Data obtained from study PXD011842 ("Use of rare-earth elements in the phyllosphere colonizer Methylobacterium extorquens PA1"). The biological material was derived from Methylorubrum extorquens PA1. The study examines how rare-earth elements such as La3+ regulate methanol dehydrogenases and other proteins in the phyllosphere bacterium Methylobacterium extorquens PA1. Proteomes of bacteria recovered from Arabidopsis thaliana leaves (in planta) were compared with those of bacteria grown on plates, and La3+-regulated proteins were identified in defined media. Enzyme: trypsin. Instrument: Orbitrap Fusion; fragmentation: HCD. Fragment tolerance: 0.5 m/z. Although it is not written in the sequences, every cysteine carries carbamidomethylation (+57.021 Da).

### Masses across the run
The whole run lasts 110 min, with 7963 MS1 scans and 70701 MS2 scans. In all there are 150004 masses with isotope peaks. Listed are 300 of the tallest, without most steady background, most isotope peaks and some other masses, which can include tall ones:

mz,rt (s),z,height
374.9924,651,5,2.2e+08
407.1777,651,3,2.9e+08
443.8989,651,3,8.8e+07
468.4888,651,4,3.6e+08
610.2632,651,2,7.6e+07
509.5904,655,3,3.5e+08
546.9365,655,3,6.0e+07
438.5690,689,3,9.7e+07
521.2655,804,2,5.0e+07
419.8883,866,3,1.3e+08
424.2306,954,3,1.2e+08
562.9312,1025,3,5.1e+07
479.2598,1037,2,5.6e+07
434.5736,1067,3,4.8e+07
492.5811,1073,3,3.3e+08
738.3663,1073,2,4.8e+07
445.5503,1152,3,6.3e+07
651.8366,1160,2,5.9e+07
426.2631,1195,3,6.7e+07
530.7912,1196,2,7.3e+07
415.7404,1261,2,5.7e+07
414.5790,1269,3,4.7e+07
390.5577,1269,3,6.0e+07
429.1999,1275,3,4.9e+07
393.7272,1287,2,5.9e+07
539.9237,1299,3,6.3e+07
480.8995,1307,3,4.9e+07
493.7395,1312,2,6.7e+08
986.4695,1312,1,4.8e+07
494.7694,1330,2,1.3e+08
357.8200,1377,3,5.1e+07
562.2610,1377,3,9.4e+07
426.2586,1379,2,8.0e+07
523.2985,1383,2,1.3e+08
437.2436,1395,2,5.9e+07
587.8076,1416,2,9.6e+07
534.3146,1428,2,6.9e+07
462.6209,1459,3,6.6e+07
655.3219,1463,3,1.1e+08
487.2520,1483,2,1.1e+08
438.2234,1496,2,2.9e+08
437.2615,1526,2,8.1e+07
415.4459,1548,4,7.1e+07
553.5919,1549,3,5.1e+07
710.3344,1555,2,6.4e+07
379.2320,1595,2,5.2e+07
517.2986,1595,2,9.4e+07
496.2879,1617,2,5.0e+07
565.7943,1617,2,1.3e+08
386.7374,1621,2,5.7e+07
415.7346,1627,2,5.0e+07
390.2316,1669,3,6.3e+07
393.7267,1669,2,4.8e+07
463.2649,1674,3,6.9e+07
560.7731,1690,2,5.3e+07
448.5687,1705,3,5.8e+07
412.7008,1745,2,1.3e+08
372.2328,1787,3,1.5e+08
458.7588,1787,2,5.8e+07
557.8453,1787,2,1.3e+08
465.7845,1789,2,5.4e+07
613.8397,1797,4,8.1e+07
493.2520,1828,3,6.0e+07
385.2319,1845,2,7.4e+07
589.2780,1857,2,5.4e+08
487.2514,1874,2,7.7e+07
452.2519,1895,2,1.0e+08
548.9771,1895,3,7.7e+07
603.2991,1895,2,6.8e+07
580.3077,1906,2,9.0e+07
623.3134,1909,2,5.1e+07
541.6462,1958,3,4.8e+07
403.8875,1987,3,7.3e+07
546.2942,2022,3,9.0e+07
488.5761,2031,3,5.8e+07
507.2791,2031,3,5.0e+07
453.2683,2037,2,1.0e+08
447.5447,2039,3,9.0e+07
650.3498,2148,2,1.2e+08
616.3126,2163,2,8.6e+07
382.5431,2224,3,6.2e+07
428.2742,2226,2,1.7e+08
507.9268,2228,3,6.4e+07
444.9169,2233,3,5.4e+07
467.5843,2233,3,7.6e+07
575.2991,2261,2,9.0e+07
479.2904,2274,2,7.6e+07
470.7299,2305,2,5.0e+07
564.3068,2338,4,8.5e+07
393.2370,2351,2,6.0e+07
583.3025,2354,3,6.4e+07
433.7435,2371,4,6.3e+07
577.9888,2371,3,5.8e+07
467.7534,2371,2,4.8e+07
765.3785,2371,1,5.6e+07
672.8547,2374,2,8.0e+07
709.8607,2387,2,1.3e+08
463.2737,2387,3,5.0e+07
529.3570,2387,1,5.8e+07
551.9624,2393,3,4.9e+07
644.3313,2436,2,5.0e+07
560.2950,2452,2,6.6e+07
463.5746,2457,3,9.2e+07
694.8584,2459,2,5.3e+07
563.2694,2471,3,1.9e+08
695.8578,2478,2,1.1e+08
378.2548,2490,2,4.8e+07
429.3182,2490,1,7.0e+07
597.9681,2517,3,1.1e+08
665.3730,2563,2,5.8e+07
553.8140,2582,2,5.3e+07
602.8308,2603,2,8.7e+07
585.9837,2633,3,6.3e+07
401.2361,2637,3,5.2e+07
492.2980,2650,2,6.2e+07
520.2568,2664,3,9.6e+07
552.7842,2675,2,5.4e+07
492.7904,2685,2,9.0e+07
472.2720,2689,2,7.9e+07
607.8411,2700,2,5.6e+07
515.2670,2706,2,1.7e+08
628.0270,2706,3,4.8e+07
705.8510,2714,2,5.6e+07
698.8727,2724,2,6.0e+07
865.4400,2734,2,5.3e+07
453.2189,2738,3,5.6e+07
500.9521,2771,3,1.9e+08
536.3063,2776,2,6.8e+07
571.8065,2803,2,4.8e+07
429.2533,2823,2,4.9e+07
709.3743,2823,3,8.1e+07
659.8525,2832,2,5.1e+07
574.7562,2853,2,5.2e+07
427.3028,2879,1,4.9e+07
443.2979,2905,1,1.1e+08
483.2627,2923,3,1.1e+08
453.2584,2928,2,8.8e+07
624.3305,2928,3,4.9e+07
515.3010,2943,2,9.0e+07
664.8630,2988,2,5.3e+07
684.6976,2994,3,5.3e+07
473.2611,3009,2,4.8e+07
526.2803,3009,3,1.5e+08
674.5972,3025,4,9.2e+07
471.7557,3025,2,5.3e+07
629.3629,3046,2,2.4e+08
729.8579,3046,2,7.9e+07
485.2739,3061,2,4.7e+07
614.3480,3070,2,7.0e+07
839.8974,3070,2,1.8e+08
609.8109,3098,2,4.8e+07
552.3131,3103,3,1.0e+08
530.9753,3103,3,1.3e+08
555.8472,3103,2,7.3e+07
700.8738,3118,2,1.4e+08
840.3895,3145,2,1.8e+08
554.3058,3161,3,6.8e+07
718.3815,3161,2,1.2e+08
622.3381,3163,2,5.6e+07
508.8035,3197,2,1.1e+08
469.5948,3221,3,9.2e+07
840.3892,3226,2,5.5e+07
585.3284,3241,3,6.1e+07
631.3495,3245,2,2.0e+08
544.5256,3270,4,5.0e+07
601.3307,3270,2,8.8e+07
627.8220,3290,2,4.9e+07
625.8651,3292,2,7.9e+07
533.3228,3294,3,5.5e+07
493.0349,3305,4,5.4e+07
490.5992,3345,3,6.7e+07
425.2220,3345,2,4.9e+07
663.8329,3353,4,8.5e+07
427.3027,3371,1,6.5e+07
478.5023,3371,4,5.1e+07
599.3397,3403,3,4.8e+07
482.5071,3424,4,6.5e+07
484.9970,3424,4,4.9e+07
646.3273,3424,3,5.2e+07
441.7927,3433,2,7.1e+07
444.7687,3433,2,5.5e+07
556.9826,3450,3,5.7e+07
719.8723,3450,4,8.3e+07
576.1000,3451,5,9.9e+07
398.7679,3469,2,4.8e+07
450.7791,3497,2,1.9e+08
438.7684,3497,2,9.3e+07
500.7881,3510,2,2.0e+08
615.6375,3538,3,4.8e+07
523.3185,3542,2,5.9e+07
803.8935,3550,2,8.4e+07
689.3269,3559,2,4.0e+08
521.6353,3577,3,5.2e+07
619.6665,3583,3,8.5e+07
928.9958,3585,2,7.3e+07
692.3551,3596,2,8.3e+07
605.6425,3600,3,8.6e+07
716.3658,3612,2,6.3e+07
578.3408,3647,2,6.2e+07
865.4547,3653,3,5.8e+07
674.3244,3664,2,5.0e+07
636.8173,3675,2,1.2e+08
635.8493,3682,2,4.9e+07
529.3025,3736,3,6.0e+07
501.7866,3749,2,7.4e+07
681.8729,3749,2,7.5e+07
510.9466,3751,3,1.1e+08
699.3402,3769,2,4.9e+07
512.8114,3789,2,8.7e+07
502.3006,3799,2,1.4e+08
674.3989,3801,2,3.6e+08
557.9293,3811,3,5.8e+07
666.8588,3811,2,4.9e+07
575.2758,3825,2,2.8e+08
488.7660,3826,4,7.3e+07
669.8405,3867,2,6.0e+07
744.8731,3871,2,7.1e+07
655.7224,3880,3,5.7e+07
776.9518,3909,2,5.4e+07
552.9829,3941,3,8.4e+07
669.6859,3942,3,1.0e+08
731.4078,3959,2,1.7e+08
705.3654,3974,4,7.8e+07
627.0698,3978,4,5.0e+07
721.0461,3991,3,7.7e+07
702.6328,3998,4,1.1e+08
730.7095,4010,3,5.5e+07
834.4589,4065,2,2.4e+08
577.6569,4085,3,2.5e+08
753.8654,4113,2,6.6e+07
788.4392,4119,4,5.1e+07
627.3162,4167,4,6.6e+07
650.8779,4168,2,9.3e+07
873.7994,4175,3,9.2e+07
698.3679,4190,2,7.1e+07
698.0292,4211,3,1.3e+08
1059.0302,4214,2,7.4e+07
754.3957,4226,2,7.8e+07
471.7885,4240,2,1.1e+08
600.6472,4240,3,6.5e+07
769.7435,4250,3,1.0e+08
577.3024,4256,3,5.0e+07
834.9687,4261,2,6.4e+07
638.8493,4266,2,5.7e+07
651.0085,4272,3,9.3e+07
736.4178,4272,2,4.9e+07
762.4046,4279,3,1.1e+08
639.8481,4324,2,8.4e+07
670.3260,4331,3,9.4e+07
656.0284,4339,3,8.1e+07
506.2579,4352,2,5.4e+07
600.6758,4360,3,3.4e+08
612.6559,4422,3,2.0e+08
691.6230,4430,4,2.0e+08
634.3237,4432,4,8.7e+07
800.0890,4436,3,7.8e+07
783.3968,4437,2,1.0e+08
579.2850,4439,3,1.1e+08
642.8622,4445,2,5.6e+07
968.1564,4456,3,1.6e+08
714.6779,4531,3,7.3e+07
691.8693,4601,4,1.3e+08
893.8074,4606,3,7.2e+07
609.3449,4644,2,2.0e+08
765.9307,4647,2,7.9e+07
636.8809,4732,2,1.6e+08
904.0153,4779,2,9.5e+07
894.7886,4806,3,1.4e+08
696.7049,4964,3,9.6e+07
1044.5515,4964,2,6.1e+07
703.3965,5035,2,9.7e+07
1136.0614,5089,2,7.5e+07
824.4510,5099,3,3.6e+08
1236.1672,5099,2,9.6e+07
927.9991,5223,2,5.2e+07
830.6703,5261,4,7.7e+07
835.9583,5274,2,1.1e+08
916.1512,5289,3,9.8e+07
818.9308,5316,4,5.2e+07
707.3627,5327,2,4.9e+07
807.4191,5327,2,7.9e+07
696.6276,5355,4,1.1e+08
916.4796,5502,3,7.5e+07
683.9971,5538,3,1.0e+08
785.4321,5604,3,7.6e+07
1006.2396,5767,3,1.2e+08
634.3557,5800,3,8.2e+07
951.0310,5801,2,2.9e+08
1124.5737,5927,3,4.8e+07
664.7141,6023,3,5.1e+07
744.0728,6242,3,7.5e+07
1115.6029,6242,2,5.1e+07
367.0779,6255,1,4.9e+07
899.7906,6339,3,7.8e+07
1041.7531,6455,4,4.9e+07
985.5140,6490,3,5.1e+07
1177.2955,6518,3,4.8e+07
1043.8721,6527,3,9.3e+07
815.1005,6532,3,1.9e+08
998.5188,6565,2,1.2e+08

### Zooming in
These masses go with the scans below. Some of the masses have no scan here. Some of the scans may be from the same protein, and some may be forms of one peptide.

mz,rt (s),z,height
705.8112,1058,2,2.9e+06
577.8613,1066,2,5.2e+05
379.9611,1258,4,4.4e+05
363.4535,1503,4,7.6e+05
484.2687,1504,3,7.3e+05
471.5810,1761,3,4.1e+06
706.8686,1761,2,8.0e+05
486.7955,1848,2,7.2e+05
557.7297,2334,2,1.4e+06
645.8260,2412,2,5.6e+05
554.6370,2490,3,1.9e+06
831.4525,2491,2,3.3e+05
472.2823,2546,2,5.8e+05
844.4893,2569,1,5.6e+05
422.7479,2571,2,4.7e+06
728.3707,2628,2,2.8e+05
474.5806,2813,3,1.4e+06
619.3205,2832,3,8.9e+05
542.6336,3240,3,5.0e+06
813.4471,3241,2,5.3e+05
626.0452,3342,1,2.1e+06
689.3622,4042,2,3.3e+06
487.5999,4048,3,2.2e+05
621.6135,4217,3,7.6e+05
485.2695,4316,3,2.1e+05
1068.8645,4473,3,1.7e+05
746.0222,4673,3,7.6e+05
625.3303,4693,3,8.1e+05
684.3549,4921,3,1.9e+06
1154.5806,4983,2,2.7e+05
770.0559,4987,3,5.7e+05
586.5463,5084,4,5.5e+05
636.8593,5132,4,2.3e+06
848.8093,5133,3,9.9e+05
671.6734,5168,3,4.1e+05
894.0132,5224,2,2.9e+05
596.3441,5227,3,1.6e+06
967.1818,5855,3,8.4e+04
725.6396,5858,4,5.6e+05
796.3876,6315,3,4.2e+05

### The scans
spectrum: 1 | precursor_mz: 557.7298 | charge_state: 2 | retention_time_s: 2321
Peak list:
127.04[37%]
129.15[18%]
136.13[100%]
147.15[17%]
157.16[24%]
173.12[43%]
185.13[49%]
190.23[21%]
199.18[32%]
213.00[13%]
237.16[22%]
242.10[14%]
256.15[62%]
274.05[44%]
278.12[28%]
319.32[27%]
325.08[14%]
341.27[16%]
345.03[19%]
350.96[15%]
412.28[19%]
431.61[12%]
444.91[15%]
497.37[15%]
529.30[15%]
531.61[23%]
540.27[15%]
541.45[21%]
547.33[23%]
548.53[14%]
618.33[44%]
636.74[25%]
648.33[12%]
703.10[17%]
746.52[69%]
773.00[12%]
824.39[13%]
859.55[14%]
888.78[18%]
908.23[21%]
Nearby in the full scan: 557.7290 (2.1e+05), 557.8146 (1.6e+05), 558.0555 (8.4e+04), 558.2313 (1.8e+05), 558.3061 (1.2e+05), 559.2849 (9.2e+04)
Leading candidate: none found

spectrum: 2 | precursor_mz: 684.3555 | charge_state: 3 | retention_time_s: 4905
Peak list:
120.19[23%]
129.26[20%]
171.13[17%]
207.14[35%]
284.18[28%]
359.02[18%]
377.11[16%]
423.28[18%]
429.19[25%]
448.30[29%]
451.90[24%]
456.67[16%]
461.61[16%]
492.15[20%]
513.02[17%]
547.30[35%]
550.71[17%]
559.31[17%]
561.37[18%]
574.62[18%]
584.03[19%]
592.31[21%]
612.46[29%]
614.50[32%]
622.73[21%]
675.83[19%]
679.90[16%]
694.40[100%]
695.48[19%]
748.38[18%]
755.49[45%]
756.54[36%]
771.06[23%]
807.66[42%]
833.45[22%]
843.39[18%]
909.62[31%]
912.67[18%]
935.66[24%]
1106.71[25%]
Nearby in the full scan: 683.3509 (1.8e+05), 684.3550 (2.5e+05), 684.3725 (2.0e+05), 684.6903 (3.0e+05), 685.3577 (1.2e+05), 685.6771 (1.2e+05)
Leading candidate: SFNDRQPTGLGALFVAAMR
Confidence in the match: 0.90
Interpreted peaks: immonium F = 120.19 | a2 = 207.14 | y3 = 377.11 | b7^2+ = 423.28 | y4 = 448.30 | y5 = 547.30 | a5 = 592.31 | b12^2+ = 622.73 | y6 = 694.40 | y6 isotope = 695.48 | b6 = 748.38 | y7 = 807.66 | y9 = 935.66

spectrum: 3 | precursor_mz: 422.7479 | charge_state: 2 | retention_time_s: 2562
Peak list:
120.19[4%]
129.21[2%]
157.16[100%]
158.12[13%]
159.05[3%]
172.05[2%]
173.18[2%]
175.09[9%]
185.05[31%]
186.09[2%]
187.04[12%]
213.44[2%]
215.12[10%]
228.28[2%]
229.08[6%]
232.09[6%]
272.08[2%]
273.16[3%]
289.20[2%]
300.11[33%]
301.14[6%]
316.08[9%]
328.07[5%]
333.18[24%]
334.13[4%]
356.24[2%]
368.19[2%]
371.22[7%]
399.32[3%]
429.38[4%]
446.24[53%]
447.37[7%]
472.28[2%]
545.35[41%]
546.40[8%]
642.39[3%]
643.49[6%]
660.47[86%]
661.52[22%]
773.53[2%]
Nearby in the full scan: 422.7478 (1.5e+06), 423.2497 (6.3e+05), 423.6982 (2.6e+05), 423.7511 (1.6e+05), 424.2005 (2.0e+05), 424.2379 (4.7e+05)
Leading candidate: ALDVLTGR
Confidence in the match: 0.99
Interpreted peaks: a2 = 157.16 | y1 = 175.09 | b2 = 185.05 | y2-NH3 = 215.12 | y2 = 232.09 | a3 = 272.08 | y5^2+ = 273.16 | b3 = 300.11 | y3-NH3 = 316.08 | y3 = 333.18 | a4 = 371.22 | b4 = 399.32 | y4 = 446.24 | y4 isotope = 447.37 | y5 = 545.35 | y5 isotope = 546.40 | y6 = 660.47 | y6 isotope = 661.52 | y7 = 773.53

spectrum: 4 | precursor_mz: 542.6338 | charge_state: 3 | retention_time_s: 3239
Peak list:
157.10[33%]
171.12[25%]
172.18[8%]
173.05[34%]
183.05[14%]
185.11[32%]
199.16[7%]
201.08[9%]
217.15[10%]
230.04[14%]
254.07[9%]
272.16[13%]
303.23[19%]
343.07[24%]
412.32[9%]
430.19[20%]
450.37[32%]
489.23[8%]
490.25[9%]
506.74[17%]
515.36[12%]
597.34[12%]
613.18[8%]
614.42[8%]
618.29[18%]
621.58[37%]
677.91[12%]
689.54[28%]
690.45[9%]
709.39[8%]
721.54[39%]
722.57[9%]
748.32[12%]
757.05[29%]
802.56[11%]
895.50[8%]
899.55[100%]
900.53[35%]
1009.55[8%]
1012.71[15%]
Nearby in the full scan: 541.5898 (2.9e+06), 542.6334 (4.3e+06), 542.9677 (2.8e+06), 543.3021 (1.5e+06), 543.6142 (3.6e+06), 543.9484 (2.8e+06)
Leading candidate: IASINDLPIAEADRK
Confidence in the match: 0.99
Interpreted peaks: a2 = 157.10 | b2 = 185.11 | b3-H2O = 254.07 | b3 = 272.16 | y2 = 303.23 | y8^2+ = 450.37 | y4 = 489.23 | y9^2+ = 506.74 | b6-NH3 = 597.34 | y5 = 618.29 | y11^2+ = 621.58 | y12^2+ = 677.91 | y6 = 689.54 | y6 isotope = 690.45 | b7-H2O = 709.39 | y13^2+ = 721.54 | y14^2+ = 757.05 | y7 = 802.56 | y8 = 899.55 | y8 isotope = 900.53 | y9 = 1012.71

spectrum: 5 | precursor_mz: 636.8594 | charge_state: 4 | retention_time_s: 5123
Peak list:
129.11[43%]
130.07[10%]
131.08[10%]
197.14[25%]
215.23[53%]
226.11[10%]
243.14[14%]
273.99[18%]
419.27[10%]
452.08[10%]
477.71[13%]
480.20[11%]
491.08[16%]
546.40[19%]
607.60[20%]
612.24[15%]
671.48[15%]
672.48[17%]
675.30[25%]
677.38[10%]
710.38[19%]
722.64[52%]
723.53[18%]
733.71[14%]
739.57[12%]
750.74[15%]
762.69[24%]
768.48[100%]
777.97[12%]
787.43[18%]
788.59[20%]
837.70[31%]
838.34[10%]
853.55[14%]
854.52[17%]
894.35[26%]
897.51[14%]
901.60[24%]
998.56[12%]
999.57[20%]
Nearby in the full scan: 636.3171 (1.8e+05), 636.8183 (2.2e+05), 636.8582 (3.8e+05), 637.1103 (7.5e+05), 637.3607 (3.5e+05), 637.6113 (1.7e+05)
Leading candidate: EISSVNKITETEALKLIEQSLAK
Confidence in the match: 0.99
Interpreted peaks: y1-H2O = 129.11 | a2 = 215.23 | b2 = 243.14 | y5^2+ = 273.99 | y5 = 546.40 | y11^2+ = 607.60 | y6 = 675.30 | y18^3+ = 677.38 | y13^2+ = 722.64 | y21^3+ = 768.48 | y14^2+ = 787.43 | y7 = 788.59 | y15^2+ = 837.70 | b8-H2O = 853.55 | b8-NH3 = 854.52 | y16^2+ = 894.35 | y8 = 901.60

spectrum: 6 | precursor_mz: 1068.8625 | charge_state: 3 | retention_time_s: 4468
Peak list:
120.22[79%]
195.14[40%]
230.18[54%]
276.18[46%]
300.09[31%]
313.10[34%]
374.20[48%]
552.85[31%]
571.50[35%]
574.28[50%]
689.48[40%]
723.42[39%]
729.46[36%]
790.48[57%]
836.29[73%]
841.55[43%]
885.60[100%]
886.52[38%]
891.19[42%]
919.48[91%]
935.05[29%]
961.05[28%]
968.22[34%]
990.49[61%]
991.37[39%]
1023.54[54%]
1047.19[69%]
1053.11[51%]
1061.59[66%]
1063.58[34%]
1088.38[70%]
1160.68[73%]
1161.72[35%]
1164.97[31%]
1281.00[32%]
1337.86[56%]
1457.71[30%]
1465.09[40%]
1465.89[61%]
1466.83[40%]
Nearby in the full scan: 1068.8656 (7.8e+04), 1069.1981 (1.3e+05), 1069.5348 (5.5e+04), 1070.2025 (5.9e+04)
Leading candidate: FQPSEQLQRPYAMVGVNVVAAETDAEAQR
Confidence in the match: 0.90
Interpreted peaks: immonium F = 120.22 | b2 = 276.18 | y3 = 374.20 | y5 = 574.28 | y6 = 689.48 | b12^2+ = 723.42 | y7 = 790.48 | y8 = 919.48 | y9 = 990.49 | y9 isotope = 991.37 | y10 = 1061.59 | y11 = 1160.68 | y11 isotope = 1161.72 | y27^2+ = 1465.09

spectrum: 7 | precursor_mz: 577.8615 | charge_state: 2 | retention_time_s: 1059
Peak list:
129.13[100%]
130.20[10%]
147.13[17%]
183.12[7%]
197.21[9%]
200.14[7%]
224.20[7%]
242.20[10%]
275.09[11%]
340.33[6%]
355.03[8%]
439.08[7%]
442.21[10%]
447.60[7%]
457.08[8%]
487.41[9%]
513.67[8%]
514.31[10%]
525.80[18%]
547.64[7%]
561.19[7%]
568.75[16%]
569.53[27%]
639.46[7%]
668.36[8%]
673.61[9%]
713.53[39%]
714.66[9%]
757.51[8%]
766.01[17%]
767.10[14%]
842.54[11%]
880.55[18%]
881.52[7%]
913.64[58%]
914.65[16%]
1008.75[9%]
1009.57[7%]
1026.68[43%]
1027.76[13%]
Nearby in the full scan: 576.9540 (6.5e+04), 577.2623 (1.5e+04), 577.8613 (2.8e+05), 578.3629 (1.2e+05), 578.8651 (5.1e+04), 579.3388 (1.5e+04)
Leading candidate: KLAEPELVKK
Confidence in the match: 0.99
Interpreted peaks: y1-H2O = 129.13 | y1 = 147.13 | b2-H2O = 224.20 | b2 = 242.20 | b4 = 442.21 | y4 = 487.41 | y9^2+ = 514.31 | p-H2O^2+ = 568.75 | b6 = 668.36 | y6 = 713.53 | y6 isotope = 714.66 | y7 = 842.54 | b8 = 880.55 | b8 isotope = 881.52 | y8 = 913.64 | y8 isotope = 914.65 | b9 = 1008.75 | y9 = 1026.68 | y9 isotope = 1027.76

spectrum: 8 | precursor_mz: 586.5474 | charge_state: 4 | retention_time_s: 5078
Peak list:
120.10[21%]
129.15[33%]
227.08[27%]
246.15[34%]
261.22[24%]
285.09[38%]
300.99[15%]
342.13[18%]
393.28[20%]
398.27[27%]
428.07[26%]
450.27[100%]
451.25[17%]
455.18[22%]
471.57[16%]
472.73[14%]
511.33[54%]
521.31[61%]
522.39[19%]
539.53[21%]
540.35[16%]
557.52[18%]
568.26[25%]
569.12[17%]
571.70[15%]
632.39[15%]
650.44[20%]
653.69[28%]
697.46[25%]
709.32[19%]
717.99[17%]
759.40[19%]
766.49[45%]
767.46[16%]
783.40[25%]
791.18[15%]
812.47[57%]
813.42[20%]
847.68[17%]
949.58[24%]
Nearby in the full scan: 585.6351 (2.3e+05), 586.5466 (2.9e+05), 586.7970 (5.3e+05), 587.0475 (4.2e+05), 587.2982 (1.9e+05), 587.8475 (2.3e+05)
Leading candidate: FHIGLEDPEDLKADLEAGFAR
Confidence in the match: 0.99
Interpreted peaks: immonium F = 120.10 | y2 = 246.15 | y5^2+ = 261.22 | b2 = 285.09 | y3 = 393.28 | b3 = 398.27 | y4 = 450.27 | y4 isotope = 451.25 | b4 or b8^2+ = 455.18 | y14^3+ = 511.33 | y5 = 521.31 | y5 isotope = 522.39 | y10^2+ = 539.53 | b5 or b10-H2O^2+ = 568.26 | y6-H2O or b17^3+ = 632.39 | y6 = 650.44 | y12^2+ = 653.69 | b6 = 697.46 | y13^2+ = 717.99 | y14^2+ = 766.49 | b14^2+ = 791.18 | b7 = 812.47 | b7 isotope = 813.42 | b15^2+ = 847.68 | y9 = 949.58

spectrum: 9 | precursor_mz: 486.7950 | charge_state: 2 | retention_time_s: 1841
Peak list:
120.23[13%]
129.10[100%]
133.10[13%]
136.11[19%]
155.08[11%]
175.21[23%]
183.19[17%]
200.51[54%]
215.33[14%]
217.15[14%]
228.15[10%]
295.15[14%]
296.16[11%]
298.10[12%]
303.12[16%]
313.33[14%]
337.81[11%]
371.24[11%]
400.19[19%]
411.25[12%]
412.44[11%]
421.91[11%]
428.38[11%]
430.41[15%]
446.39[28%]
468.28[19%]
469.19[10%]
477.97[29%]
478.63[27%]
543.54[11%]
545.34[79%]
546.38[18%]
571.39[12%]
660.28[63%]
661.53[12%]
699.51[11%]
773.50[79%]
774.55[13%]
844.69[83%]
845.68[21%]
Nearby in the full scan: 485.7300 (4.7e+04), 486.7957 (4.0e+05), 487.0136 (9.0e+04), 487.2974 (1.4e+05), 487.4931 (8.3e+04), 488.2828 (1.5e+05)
Against scan 3, this peptide measures about 128.09 Da heavier. Shared peaks include scan 3's y1, y4, y5, y6 and y7. Moved by the same mass: scan 3's b2 to 313.33 (b3 here), b3 to 428.38 (b4 here).
Leading candidate: KALDVLTGR
Confidence in the match: 0.99
Interpreted peaks: y1 = 175.21 | b2-NH3 = 183.19 | b2 = 200.51 | b3-H2O = 295.15 | b3 = 313.33 | b4-NH3 = 411.25 | b4 = 428.38 | y4 = 446.39 | p-H2O^2+ = 477.97 | y5 = 545.34 | y5 isotope = 546.38 | y6 = 660.28 | y7 = 773.50 | y7 isotope = 774.55 | y8 = 844.69 | y8 isotope = 845.68

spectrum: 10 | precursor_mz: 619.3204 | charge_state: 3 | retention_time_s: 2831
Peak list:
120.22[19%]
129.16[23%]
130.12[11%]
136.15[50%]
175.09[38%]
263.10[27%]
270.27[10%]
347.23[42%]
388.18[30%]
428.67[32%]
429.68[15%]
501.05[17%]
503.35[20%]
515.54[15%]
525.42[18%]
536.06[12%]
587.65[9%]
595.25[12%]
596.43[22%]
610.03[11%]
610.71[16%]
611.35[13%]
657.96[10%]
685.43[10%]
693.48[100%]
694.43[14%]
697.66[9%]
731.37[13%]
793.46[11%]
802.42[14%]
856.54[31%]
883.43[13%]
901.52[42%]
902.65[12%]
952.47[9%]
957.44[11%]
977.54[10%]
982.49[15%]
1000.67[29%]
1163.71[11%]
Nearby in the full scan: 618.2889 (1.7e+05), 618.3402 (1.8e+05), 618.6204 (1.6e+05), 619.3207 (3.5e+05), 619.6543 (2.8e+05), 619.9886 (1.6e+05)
Leading candidate: [-17.0265]-QGFKTGEAVVYPAHGVGR
Confidence in the match: 0.99
Interpreted peaks: immonium F = 120.22 | immonium Y = 136.15 | y1 = 175.09 | y7^2+ = 347.23 | y4 = 388.18 | y8^2+ = 428.67 | b10^2+ = 501.05 | y5 = 525.42 | y6 = 596.43 | y7 = 693.48 | y7 isotope = 694.43 | b7 = 731.37 | b8 = 802.42 | y8 = 856.54 | b9 = 901.52 | b9 isotope = 902.65 | b10 = 1000.67 | b11 = 1163.71

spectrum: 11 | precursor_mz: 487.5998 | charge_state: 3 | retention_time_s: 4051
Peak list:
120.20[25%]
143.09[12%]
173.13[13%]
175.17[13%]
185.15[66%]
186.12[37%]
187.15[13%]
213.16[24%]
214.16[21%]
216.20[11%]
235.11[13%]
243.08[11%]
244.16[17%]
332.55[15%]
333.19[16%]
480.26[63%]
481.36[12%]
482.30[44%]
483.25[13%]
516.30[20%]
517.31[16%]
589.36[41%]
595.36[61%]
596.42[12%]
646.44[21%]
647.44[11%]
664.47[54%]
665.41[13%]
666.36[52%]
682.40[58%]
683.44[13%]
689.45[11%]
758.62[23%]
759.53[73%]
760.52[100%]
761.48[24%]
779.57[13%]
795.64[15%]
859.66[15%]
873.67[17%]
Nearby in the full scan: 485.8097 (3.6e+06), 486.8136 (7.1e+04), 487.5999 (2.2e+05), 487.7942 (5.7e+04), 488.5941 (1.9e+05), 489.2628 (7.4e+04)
Leading candidate: RLPDLSIADFGTR
Confidence in the match: 0.99
Interpreted peaks: immonium F = 120.20 | y1 = 175.17 | y3 = 333.19 | y4 = 480.26 | y4 isotope = 481.36 | b4 = 482.30 | b4 isotope = 483.25 | b5 or y5 = 595.36 | y6 = 666.36 | b6 = 682.40 | b6 isotope = 683.44 | y7 = 779.57

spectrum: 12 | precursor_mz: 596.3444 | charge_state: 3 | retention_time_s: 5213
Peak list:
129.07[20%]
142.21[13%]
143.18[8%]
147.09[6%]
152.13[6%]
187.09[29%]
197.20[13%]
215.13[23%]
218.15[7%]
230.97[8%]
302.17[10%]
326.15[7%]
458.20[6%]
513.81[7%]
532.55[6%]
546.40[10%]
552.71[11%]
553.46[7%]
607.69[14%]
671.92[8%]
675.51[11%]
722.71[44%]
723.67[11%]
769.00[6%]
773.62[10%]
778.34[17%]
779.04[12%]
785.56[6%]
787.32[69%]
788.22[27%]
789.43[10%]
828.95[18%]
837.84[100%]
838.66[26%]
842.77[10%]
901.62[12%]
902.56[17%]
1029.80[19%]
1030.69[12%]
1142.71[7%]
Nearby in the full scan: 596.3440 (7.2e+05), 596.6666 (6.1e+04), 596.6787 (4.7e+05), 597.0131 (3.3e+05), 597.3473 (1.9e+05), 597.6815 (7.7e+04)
Against scan 5, the neutral mass is about 757.40 Da lighter. Recurring here: that scan's y5, y6, y8, y11^2+, y13^2+, y14^2+ and y15^2+.
Leading candidate: ITETEALKLIEQSLAK
Confidence in the match: 0.99
Interpreted peaks: y1-H2O = 129.07 | y1 = 147.09 | a2 = 187.09 | b2-H2O = 197.20 | b2 = 215.13 | y2 = 218.15 | b3-H2O = 326.15 | y5 = 546.40 | y11^2+ = 607.69 | y12^2+ = 671.92 | y6 = 675.51 | y13^2+ = 722.71 | b14^2+ = 785.56 | y14^2+ = 787.32 | y15^2+ = 837.84 | y8 = 901.62 | y9 = 1029.80 | y9 isotope = 1030.69 | y10 = 1142.71

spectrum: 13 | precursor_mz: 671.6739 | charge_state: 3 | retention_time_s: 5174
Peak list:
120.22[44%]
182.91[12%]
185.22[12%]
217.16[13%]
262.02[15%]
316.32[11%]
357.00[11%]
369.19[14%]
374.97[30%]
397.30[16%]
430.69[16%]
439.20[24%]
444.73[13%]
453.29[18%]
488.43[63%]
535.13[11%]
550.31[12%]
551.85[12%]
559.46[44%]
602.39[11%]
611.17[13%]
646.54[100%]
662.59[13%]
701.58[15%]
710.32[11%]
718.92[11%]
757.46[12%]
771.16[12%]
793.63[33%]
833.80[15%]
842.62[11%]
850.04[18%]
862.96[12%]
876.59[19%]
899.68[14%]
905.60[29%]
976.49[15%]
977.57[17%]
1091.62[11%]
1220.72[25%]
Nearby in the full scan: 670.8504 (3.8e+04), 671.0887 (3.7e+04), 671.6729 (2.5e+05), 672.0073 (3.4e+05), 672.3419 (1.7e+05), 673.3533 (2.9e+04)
Leading candidate: SQSRLEGFADEFSAILSR
Confidence in the match: 0.99
Interpreted peaks: immonium F = 120.22 | y7^2+ = 397.30 | b8^2+ = 453.29 | y4 = 488.43 | y5 = 559.46 | b11^2+ = 611.17 | y6 = 646.54 | b6 = 701.58 | b13-H2O^2+ = 718.92 | y7 = 793.63 | b16^2+ = 876.59 | y16^2+ = 899.68 | b8 = 905.60 | b9 = 976.49 | b10 = 1091.62 | b11 = 1220.72

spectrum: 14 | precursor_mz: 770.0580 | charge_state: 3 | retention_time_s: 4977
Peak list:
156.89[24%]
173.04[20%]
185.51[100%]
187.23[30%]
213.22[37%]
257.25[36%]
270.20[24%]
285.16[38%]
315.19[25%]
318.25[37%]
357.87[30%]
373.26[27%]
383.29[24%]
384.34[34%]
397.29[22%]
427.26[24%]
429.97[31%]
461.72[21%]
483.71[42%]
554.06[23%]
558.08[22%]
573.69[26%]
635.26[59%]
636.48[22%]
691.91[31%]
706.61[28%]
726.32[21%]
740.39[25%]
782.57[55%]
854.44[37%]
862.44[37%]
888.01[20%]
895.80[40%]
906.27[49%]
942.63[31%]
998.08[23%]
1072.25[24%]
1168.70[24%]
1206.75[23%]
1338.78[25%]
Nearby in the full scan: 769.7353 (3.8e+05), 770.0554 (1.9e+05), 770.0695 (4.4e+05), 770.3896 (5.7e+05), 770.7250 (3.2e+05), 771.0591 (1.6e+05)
Leading candidate: GGAVVMDNTWATPLLFPPHER
Confidence in the match: 0.90
Interpreted peaks: b4 = 285.16 | y5^2+ = 318.25 | b5 = 384.34 | y5 = 635.26 | b8-H2O or y19-H2O^3+ = 726.32 | y6 = 782.57 | y7 = 895.80 | y10 = 1206.75

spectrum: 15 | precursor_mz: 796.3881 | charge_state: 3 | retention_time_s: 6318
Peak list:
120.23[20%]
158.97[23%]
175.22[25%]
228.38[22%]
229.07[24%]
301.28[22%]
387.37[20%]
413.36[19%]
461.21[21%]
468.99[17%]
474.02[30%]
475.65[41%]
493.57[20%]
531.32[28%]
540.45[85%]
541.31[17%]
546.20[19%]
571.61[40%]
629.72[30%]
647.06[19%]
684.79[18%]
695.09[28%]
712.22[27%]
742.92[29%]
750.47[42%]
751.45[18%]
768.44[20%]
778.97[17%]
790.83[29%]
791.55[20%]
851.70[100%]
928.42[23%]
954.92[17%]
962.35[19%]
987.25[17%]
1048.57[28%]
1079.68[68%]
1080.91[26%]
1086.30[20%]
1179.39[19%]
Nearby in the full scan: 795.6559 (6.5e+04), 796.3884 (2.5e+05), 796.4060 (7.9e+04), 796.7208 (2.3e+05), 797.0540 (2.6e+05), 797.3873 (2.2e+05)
Leading candidate: unknown

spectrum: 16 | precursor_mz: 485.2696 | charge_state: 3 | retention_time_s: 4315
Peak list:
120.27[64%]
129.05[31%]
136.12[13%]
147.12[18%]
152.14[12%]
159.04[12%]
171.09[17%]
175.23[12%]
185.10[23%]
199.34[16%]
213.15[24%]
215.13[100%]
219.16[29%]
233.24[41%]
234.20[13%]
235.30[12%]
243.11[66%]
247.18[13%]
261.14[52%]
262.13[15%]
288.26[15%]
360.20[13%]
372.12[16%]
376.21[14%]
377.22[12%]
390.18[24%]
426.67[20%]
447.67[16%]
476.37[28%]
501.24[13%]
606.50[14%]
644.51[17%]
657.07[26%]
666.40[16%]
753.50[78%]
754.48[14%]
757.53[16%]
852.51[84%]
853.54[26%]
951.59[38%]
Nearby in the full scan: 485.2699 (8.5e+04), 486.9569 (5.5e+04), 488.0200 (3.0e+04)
Leading candidate: LELFVVSFEKDK
Confidence in the match: 0.99
Interpreted peaks: immonium F = 120.27 | y1-H2O = 129.05 | y1 = 147.12 | a2 = 215.13 | b2 = 243.11 | y3 = 390.18 | y7^2+ = 426.67 | y11^3+ = 447.67 | y8^2+ = 476.37 | y4-H2O = 501.24 | y10^2+ = 606.50 | y5 = 666.40 | y6 = 753.50 | y6 isotope = 754.48 | y7 = 852.51 | y7 isotope = 853.54 | y8 = 951.59

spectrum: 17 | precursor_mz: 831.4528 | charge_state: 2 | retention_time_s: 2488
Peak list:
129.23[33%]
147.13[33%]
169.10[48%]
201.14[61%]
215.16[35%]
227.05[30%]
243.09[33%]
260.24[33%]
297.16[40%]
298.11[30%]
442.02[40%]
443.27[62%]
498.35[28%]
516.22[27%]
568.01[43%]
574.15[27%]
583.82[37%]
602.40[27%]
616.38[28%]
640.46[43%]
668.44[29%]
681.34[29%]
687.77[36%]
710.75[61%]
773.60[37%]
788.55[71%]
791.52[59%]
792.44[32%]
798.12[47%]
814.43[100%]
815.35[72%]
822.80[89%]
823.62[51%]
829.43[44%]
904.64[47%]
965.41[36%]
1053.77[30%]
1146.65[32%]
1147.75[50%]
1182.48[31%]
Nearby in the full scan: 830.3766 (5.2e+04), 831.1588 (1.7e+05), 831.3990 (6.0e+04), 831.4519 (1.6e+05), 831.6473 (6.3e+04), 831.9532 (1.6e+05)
Leading candidate: EISSVNKITETEALK
Confidence in the match: 0.90
Interpreted peaks: y1-H2O = 129.23 | y1 = 147.13 | a2 = 215.16 | b2 = 243.09 | y2 = 260.24 | b5-H2O = 498.35 | b5 = 516.22 | y10^2+ = 574.15 | a6 = 602.40 | y13^2+ = 710.75 | y7 = 791.52 | y7 isotope = 792.44 | p-H2O^2+ = 822.80 | y8 = 904.64 | y10 = 1146.65

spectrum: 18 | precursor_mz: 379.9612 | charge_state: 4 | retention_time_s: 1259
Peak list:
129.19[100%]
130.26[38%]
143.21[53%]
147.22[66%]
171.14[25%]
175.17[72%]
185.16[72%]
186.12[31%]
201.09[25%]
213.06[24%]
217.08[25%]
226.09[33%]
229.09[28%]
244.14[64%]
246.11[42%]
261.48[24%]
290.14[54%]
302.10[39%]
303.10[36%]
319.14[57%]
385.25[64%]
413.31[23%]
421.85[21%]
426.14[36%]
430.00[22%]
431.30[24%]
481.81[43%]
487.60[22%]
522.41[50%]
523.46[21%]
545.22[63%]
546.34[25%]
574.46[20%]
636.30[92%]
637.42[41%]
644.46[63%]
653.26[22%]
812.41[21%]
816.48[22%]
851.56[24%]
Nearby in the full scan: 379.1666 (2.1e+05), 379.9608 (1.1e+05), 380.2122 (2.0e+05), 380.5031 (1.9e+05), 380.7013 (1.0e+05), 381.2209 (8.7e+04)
Leading candidate: NAALTFGALLAQNGR
Confidence in the match: 0.55
Not ruled out: something unlisted (0.45)
Interpreted peaks: y1 = 175.17 | a3 = 229.09 | y8^2+ = 421.85 | b11^2+ = 522.41 | y5 = 545.22 | y5 isotope = 546.34 | y11^2+ = 574.46

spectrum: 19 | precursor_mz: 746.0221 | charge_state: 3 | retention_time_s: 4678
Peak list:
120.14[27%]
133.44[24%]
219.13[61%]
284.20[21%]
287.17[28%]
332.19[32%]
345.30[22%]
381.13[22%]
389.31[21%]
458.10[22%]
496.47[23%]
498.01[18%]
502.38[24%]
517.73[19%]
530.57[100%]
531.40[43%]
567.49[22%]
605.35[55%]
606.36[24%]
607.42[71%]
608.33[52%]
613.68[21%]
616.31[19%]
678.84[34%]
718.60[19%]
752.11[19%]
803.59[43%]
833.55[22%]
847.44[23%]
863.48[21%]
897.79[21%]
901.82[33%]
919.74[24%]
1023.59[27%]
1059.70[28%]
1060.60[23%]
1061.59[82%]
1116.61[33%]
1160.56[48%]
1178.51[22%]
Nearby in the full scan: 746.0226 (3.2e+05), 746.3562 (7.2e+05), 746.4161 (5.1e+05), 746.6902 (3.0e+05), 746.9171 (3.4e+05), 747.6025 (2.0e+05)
Leading candidate: TYEHFANCPGPEDIFLGLR
Confidence in the match: 0.99
Interpreted peaks: immonium F = 120.14 | b2^2+ = 133.44 | y3 = 345.30 | y9^2+ = 530.57 | y5 = 605.35 | y5 isotope = 606.36 | y11^2+ = 607.42 | y6 = 718.60 | y7 = 833.55 | b7 = 863.48 | b8 = 1023.59 | y9 = 1059.70 | y9 isotope = 1060.60 | y10 = 1116.61

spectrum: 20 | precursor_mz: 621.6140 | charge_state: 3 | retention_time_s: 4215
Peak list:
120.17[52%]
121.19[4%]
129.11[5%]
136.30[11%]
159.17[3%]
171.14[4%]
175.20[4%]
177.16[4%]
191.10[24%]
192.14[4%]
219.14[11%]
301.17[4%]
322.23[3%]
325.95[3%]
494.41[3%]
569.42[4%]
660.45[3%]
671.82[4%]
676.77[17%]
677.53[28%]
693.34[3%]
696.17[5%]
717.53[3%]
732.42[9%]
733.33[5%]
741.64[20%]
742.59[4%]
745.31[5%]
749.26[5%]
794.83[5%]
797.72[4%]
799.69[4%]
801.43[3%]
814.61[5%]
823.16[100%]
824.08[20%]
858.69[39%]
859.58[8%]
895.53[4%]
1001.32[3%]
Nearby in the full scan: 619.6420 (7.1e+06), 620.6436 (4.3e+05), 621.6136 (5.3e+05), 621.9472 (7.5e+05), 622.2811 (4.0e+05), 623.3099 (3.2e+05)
Leading candidate: FAYEWRDDSGQWFR
Confidence in the match: 0.99
Interpreted peaks: immonium F = 120.17 | immonium Y = 136.30 | immonium W = 159.17 | y1 = 175.20 | a2 = 191.10 | b2 = 219.14 | y2 = 322.23 | y10^2+ = 676.77 | y5 = 693.34 | y11-H2O^2+ = 732.42 | y11^2+ = 741.64 | y12^2+ = 823.16 | y13^2+ = 858.69 | y7 = 895.53

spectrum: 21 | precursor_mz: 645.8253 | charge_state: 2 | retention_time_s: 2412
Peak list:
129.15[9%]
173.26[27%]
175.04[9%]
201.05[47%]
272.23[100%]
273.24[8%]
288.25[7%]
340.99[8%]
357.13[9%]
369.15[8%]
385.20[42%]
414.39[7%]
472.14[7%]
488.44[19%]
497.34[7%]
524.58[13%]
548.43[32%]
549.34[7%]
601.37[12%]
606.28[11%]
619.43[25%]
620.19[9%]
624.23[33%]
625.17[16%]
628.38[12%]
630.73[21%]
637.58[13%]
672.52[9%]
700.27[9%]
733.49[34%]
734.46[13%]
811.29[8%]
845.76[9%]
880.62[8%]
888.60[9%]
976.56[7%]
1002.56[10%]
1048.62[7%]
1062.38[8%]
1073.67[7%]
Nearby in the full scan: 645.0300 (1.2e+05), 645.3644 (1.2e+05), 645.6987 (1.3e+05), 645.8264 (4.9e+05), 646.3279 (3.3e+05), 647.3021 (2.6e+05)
Leading candidate: not identified

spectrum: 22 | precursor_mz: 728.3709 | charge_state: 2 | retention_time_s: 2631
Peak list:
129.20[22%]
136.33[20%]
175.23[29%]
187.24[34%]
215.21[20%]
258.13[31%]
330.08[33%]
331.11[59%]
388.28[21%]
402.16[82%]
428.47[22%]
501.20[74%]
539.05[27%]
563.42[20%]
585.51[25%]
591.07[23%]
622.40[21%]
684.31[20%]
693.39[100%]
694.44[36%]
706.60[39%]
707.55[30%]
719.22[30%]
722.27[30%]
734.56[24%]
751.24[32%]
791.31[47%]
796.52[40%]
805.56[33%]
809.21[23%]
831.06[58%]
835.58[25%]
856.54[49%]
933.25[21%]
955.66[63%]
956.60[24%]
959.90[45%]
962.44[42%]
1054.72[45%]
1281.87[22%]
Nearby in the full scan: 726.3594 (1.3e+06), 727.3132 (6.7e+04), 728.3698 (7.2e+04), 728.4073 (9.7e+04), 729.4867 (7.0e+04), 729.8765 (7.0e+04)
Compared with scan 10, this peptide measures about 400.21 Da lighter. Recurring here: that scan's y1, y4, y7 and y8. Shifted by that mass: scan 10's b8 to 402.16 (b4 here), b9 to 501.20 (b5 here).
Leading candidate: [+43.0058]-TGEAVVYPAHGVGR
Confidence in the match: 0.85
Not ruled out: something unlisted (0.15)
Interpreted peaks: immonium Y = 136.33 | y1 = 175.23 | y2-NH3 = 215.21 | b3 or y3 = 331.11 | y4 = 388.28 | b4 = 402.16 | b5 = 501.20 | y11^2+ or b11^2+ = 563.42 | y7 = 693.39 | y7 isotope = 694.44 | p-H2O^2+ = 719.22 | y8 = 856.54 | y9 = 955.66 | y9 isotope = 956.60 | y10 = 1054.72 | b13 = 1281.87

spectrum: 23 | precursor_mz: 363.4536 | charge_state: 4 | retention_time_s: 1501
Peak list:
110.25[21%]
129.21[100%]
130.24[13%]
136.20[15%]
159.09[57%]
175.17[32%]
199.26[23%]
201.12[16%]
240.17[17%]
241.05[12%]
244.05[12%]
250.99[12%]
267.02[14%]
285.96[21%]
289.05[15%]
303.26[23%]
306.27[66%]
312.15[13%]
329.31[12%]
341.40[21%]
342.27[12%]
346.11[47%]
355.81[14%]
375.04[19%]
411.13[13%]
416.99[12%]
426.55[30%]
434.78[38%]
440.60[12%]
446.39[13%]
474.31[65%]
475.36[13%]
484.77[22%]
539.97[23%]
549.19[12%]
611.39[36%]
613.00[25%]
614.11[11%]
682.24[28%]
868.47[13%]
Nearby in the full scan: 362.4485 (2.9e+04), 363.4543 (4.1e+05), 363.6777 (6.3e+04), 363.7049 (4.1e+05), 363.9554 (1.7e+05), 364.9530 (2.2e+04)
Leading candidate: LIKEVWAHQGNR
Confidence in the match: 0.99
Interpreted peaks: immonium H = 110.25 | immonium W = 159.09 | y1 = 175.17 | a2 = 199.26 | y2 = 289.05 | y5^2+ = 306.27 | y3 = 346.11 | b11^3+ = 426.55 | y7^2+ = 434.78 | y4 = 474.31 | y4 isotope = 475.36 | y9-H2O^2+ = 539.97 | y9^2+ = 549.19 | y5 = 611.39 | y10^2+ = 613.00 | y6 = 682.24 | y7 = 868.47

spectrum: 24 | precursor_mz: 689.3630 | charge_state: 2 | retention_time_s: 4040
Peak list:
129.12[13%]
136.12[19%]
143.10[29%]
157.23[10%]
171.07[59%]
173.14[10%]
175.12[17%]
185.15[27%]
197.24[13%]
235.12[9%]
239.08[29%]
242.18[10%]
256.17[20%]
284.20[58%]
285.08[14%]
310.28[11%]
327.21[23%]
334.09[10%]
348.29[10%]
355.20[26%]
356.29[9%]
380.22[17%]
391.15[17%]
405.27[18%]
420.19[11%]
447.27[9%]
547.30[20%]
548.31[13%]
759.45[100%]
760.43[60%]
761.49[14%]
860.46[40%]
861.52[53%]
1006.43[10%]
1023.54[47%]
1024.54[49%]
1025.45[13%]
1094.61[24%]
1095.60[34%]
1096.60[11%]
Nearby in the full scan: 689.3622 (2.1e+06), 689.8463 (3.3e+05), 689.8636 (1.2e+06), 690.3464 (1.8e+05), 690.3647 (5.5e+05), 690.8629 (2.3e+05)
Leading candidate: VALAYTPDSVWR
Confidence in the match: 0.99
Interpreted peaks: immonium Y = 136.12 | a2 = 143.10 | b2 = 171.07 | y1 = 175.12 | a3 = 256.17 | b3 = 284.20 | a4 = 327.21 | b4 = 355.20 | y6^2+ = 380.22 | y4 = 547.30 | y6 = 759.45 | y6 isotope = 760.43 | y7 = 860.46 | y8-NH3 = 1006.43 | y8 = 1023.54 | y9 = 1094.61

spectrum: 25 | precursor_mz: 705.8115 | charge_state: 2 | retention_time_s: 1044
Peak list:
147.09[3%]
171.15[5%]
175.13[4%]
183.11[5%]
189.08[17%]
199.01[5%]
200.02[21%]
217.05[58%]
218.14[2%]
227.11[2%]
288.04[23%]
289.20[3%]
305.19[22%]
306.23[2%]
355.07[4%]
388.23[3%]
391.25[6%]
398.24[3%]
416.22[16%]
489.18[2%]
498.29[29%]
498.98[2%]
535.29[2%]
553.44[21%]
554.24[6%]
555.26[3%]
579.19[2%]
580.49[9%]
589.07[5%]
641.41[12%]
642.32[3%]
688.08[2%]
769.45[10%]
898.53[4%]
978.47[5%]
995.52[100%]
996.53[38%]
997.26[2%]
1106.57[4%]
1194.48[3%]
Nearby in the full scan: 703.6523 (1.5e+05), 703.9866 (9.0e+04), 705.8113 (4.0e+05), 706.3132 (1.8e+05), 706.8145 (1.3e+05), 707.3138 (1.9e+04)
Leading candidate: SEAQPEQSYSER
Confidence in the match: 0.99
Interpreted peaks: y1 = 175.13 | a2 = 189.08 | b2-H2O = 199.01 | b2 = 217.05 | b3 = 288.04 | a4 = 388.23 | y3 = 391.25 | b4-H2O = 398.24 | b4 = 416.22 | y8^2+ = 498.29 | y9-H2O^2+ = 553.44 | y5 = 641.41 | y6 = 769.45 | y7 = 898.53 | y8-NH3 = 978.47 | y8 = 995.52 | y8 isotope = 996.53 | y9-NH3 = 1106.57 | y10 = 1194.48

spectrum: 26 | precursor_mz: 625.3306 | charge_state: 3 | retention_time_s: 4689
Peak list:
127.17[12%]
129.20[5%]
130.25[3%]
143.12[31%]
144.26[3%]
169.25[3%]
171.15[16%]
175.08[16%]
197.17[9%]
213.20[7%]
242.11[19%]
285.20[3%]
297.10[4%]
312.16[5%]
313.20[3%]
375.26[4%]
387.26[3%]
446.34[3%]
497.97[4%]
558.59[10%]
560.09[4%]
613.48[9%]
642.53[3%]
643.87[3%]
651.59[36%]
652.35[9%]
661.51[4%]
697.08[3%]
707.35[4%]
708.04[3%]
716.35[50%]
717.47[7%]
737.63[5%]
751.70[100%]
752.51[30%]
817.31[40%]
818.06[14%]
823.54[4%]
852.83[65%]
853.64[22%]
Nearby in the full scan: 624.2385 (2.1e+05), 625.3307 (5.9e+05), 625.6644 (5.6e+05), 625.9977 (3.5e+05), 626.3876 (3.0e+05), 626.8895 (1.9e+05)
Leading candidate: GLAMAEWFQARPEVLR
Confidence in the match: 0.99
Interpreted peaks: a2 = 143.12 | b2 = 171.15 | y1 = 175.08 | b3 = 242.11 | y3 = 387.26 | y9^2+ = 558.59 | y5 = 613.48 | y10^2+ = 651.59 | y11^2+ = 716.35 | y12^2+ = 751.70 | y13^2+ = 817.31 | y7-NH3 = 823.54 | y14^2+ = 852.83

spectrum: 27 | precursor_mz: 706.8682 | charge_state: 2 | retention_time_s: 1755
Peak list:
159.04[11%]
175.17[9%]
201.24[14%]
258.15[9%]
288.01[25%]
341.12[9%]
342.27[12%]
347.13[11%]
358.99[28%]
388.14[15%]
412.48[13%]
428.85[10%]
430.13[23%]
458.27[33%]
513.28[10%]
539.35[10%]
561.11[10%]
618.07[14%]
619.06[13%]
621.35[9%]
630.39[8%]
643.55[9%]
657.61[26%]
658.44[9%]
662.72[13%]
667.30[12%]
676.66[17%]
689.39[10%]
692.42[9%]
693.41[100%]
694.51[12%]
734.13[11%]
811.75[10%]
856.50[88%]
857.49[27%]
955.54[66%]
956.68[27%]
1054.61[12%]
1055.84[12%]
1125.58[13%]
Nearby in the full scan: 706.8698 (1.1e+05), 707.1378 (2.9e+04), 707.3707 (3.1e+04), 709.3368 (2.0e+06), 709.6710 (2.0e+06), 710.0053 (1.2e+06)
Against scan 22, this peptide measures about 43.01 Da lighter. Shared peaks include that scan's y1, y4, y7, y8, y9 and y10. Moved by the same mass: scan 22's b5 to 458.27.
Leading candidate: TGEAVVYPAHGVGR
Confidence in the match: 0.99
Interpreted peaks: b2 = 159.04 | y1 = 175.17 | b3 = 288.01 | b4-H2O = 341.12 | y7^2+ = 347.13 | y4 = 388.14 | y8^2+ = 428.85 | a5 = 430.13 | b5 = 458.27 | b10^2+ = 513.28 | b6-H2O = 539.35 | y7 = 693.41 | y7 isotope = 694.51 | y8 = 856.50 | y8 isotope = 857.49 | y9 = 955.54 | y9 isotope = 956.68 | y10 = 1054.61 | y11 = 1125.58

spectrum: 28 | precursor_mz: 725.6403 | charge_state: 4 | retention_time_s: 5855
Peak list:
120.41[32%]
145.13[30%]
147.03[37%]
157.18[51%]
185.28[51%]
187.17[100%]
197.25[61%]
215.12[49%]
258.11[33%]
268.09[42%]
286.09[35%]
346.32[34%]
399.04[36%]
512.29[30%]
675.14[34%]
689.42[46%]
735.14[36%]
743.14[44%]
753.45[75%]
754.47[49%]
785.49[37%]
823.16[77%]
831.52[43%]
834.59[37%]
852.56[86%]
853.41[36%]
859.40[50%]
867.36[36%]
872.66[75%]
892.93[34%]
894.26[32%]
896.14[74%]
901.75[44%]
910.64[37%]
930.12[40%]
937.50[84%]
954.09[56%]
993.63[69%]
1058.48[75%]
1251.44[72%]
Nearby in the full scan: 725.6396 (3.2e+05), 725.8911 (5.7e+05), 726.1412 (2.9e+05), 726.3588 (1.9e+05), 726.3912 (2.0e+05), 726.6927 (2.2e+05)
Against scan 16, the neutral mass is about 1445.75 Da heavier. The peaks in common include scan 16's y1, y6 and y7.
Leading candidate: ITAIEEQEIAGYKLELFVVSFEKDK
Confidence in the match: 0.90
Interpreted peaks: y1 = 147.03 | a2 = 187.17 | b2 = 215.12 | a3 = 258.11 | b3 = 286.09 | y6 = 753.45 | b7 = 785.49 | y7 = 852.56 | y7 isotope = 853.41 | y23^3+ = 896.14 | y15^2+ or b16^2+ = 901.75 | y16^2+ = 937.50 | y17^2+ = 993.63 | y18^2+ = 1058.48 | y21^2+ = 1251.44

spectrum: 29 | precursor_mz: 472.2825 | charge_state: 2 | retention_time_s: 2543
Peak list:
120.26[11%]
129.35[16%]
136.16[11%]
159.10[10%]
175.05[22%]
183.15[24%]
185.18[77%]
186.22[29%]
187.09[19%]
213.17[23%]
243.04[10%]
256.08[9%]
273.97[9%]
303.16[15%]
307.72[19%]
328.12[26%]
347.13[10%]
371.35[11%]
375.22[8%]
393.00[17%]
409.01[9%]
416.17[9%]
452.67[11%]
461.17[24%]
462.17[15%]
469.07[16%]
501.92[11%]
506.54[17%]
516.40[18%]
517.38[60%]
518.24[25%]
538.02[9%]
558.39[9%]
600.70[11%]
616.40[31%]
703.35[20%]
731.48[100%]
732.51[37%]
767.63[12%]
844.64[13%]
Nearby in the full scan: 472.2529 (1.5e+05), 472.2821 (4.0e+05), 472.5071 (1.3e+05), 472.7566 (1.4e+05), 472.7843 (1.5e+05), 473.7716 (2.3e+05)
Leading candidate: VLDVTIQR
Confidence in the match: 0.99
Interpreted peaks: y1 = 175.05 | a2 = 185.18 | b2 = 213.17 | y2 = 303.16 | b3 = 328.12 | y3 = 416.17 | y4 = 517.38 | y4 isotope = 518.24 | y5 = 616.40 | y6 = 731.48 | y6 isotope = 732.51 | y7 = 844.64

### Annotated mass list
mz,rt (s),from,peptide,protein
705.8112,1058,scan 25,SEAQPEQSYSER,CarD family transcriptional regulator (A0A1S1P0B5)
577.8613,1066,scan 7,KLAEPELVKK,CarD family transcriptional regulator (A0A1S1P0B5)
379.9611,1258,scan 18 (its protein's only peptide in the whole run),NAALTFGALLAQNGR (uncertain),"Uncharacterized protein (A0A2N9AQI3), if the peptide is right (rests on one peptide)"
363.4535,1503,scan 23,LIKEVWAHQGNR,DUF1348 family protein (B7KUL4)
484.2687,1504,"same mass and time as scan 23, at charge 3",LIKEVWAHQGNR,DUF1348 family protein (B7KUL4)
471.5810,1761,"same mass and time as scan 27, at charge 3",TGEAVVYPAHGVGR,CarD family transcriptional regulator (A0A1S1P0B5)
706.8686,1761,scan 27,TGEAVVYPAHGVGR,CarD family transcriptional regulator (A0A1S1P0B5)
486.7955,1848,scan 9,KALDVLTGR,CarD family transcriptional regulator (A0A1S1P0B5)
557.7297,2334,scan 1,no label,-
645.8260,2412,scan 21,no label,-
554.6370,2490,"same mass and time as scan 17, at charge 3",EISSVNKITETEALK,CarD family transcriptional regulator (A0A1S1P0B5)
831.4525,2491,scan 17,EISSVNKITETEALK,CarD family transcriptional regulator (A0A1S1P0B5)
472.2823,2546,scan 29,VLDVTIQR,tolQ
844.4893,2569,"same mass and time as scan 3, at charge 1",ALDVLTGR,CarD family transcriptional regulator (A0A1S1P0B5)
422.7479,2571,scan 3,ALDVLTGR,CarD family transcriptional regulator (A0A1S1P0B5)
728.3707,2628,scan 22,[+43.0058]-TGEAVVYPAHGVGR,CarD family transcriptional regulator (A0A1S1P0B5)
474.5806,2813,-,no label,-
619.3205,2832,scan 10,[-17.0265]-QGFKTGEAVVYPAHGVGR,CarD family transcriptional regulator (A0A1S1P0B5)
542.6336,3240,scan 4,IASINDLPIAEADRK,DUF1348 family protein (B7KUL4)
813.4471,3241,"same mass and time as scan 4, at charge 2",IASINDLPIAEADRK,DUF1348 family protein (B7KUL4)
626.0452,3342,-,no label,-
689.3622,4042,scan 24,VALAYTPDSVWR,DUF1348 family protein (B7KUL4)
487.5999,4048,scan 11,RLPDLSIADFGTR,pncB
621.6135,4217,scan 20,FAYEWRDDSGQWFR,DUF1348 family protein (B7KUL4)
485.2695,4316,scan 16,LELFVVSFEKDK,CarD family transcriptional regulator (A0A1S1P0B5)
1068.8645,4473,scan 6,FQPSEQLQRPYAMVGVNVVAAETDAEAQR,Luciferase-like monooxygenase (A0AAX3WBB0)
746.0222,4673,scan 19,TYEHFANCPGPEDIFLGLR,metC
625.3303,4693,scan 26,GLAMAEWFQARPEVLR,metC
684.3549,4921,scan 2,SFNDRQPTGLGALFVAAMR,tolQ
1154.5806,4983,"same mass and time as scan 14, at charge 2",GGAVVMDNTWATPLLFPPHER,metC
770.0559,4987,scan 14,GGAVVMDNTWATPLLFPPHER,metC
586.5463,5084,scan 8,FHIGLEDPEDLKADLEAGFAR,metC
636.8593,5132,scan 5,EISSVNKITETEALKLIEQSLAK,CarD family transcriptional regulator (A0A1S1P0B5)
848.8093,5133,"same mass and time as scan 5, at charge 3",EISSVNKITETEALKLIEQSLAK,CarD family transcriptional regulator (A0A1S1P0B5)
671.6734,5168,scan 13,SQSRLEGFADEFSAILSR,tolQ
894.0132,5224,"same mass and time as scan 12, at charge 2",ITETEALKLIEQSLAK,CarD family transcriptional regulator (A0A1S1P0B5)
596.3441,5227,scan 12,ITETEALKLIEQSLAK,CarD family transcriptional regulator (A0A1S1P0B5)
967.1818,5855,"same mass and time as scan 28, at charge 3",ITAIEEQEIAGYKLELFVVSFEKDK,CarD family transcriptional regulator (A0A1S1P0B5)
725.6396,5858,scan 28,ITAIEEQEIAGYKLELFVVSFEKDK,CarD family transcriptional regulator (A0A1S1P0B5)
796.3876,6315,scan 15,no label,-

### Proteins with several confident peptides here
- Scans 2, 13 and 29: 3 peptides of Tol-Pal system protein TolQ (tolQ, A0AAX3WGP1, Methylorubrum extorquens). These scans cover residues 79-97, 120-127 and 211-228 of its 238 residues.
- Scans 3, 5, 7, 9, 10, 12, 16, 17, 22, 25, 27 and 28: 11 peptides of CarD family transcriptional regulator (BK022_12415, A0A1S1P0B5, Methylorubrum extorquens). These scans cover residues 13-55, 72-89, 126-137 and 150-172 of its 196 residues.
- Scans 4, 20, 23 and 24: 4 peptides of DUF1348 family protein (Mchl_3423, B7KUL4, Methylorubrum extorquens). These scans cover residues 33-44, 72-83, 88-101 and 120-134 of its 154 residues.
- Scans 8, 14, 19 and 26: 4 peptides of Cystathionine beta-lyase (metC, A0A2N9AKC2, Methylorubrum extorquens). These scans cover residues 180-200, 237-255, 271-286 and 370-390 of its 395 residues.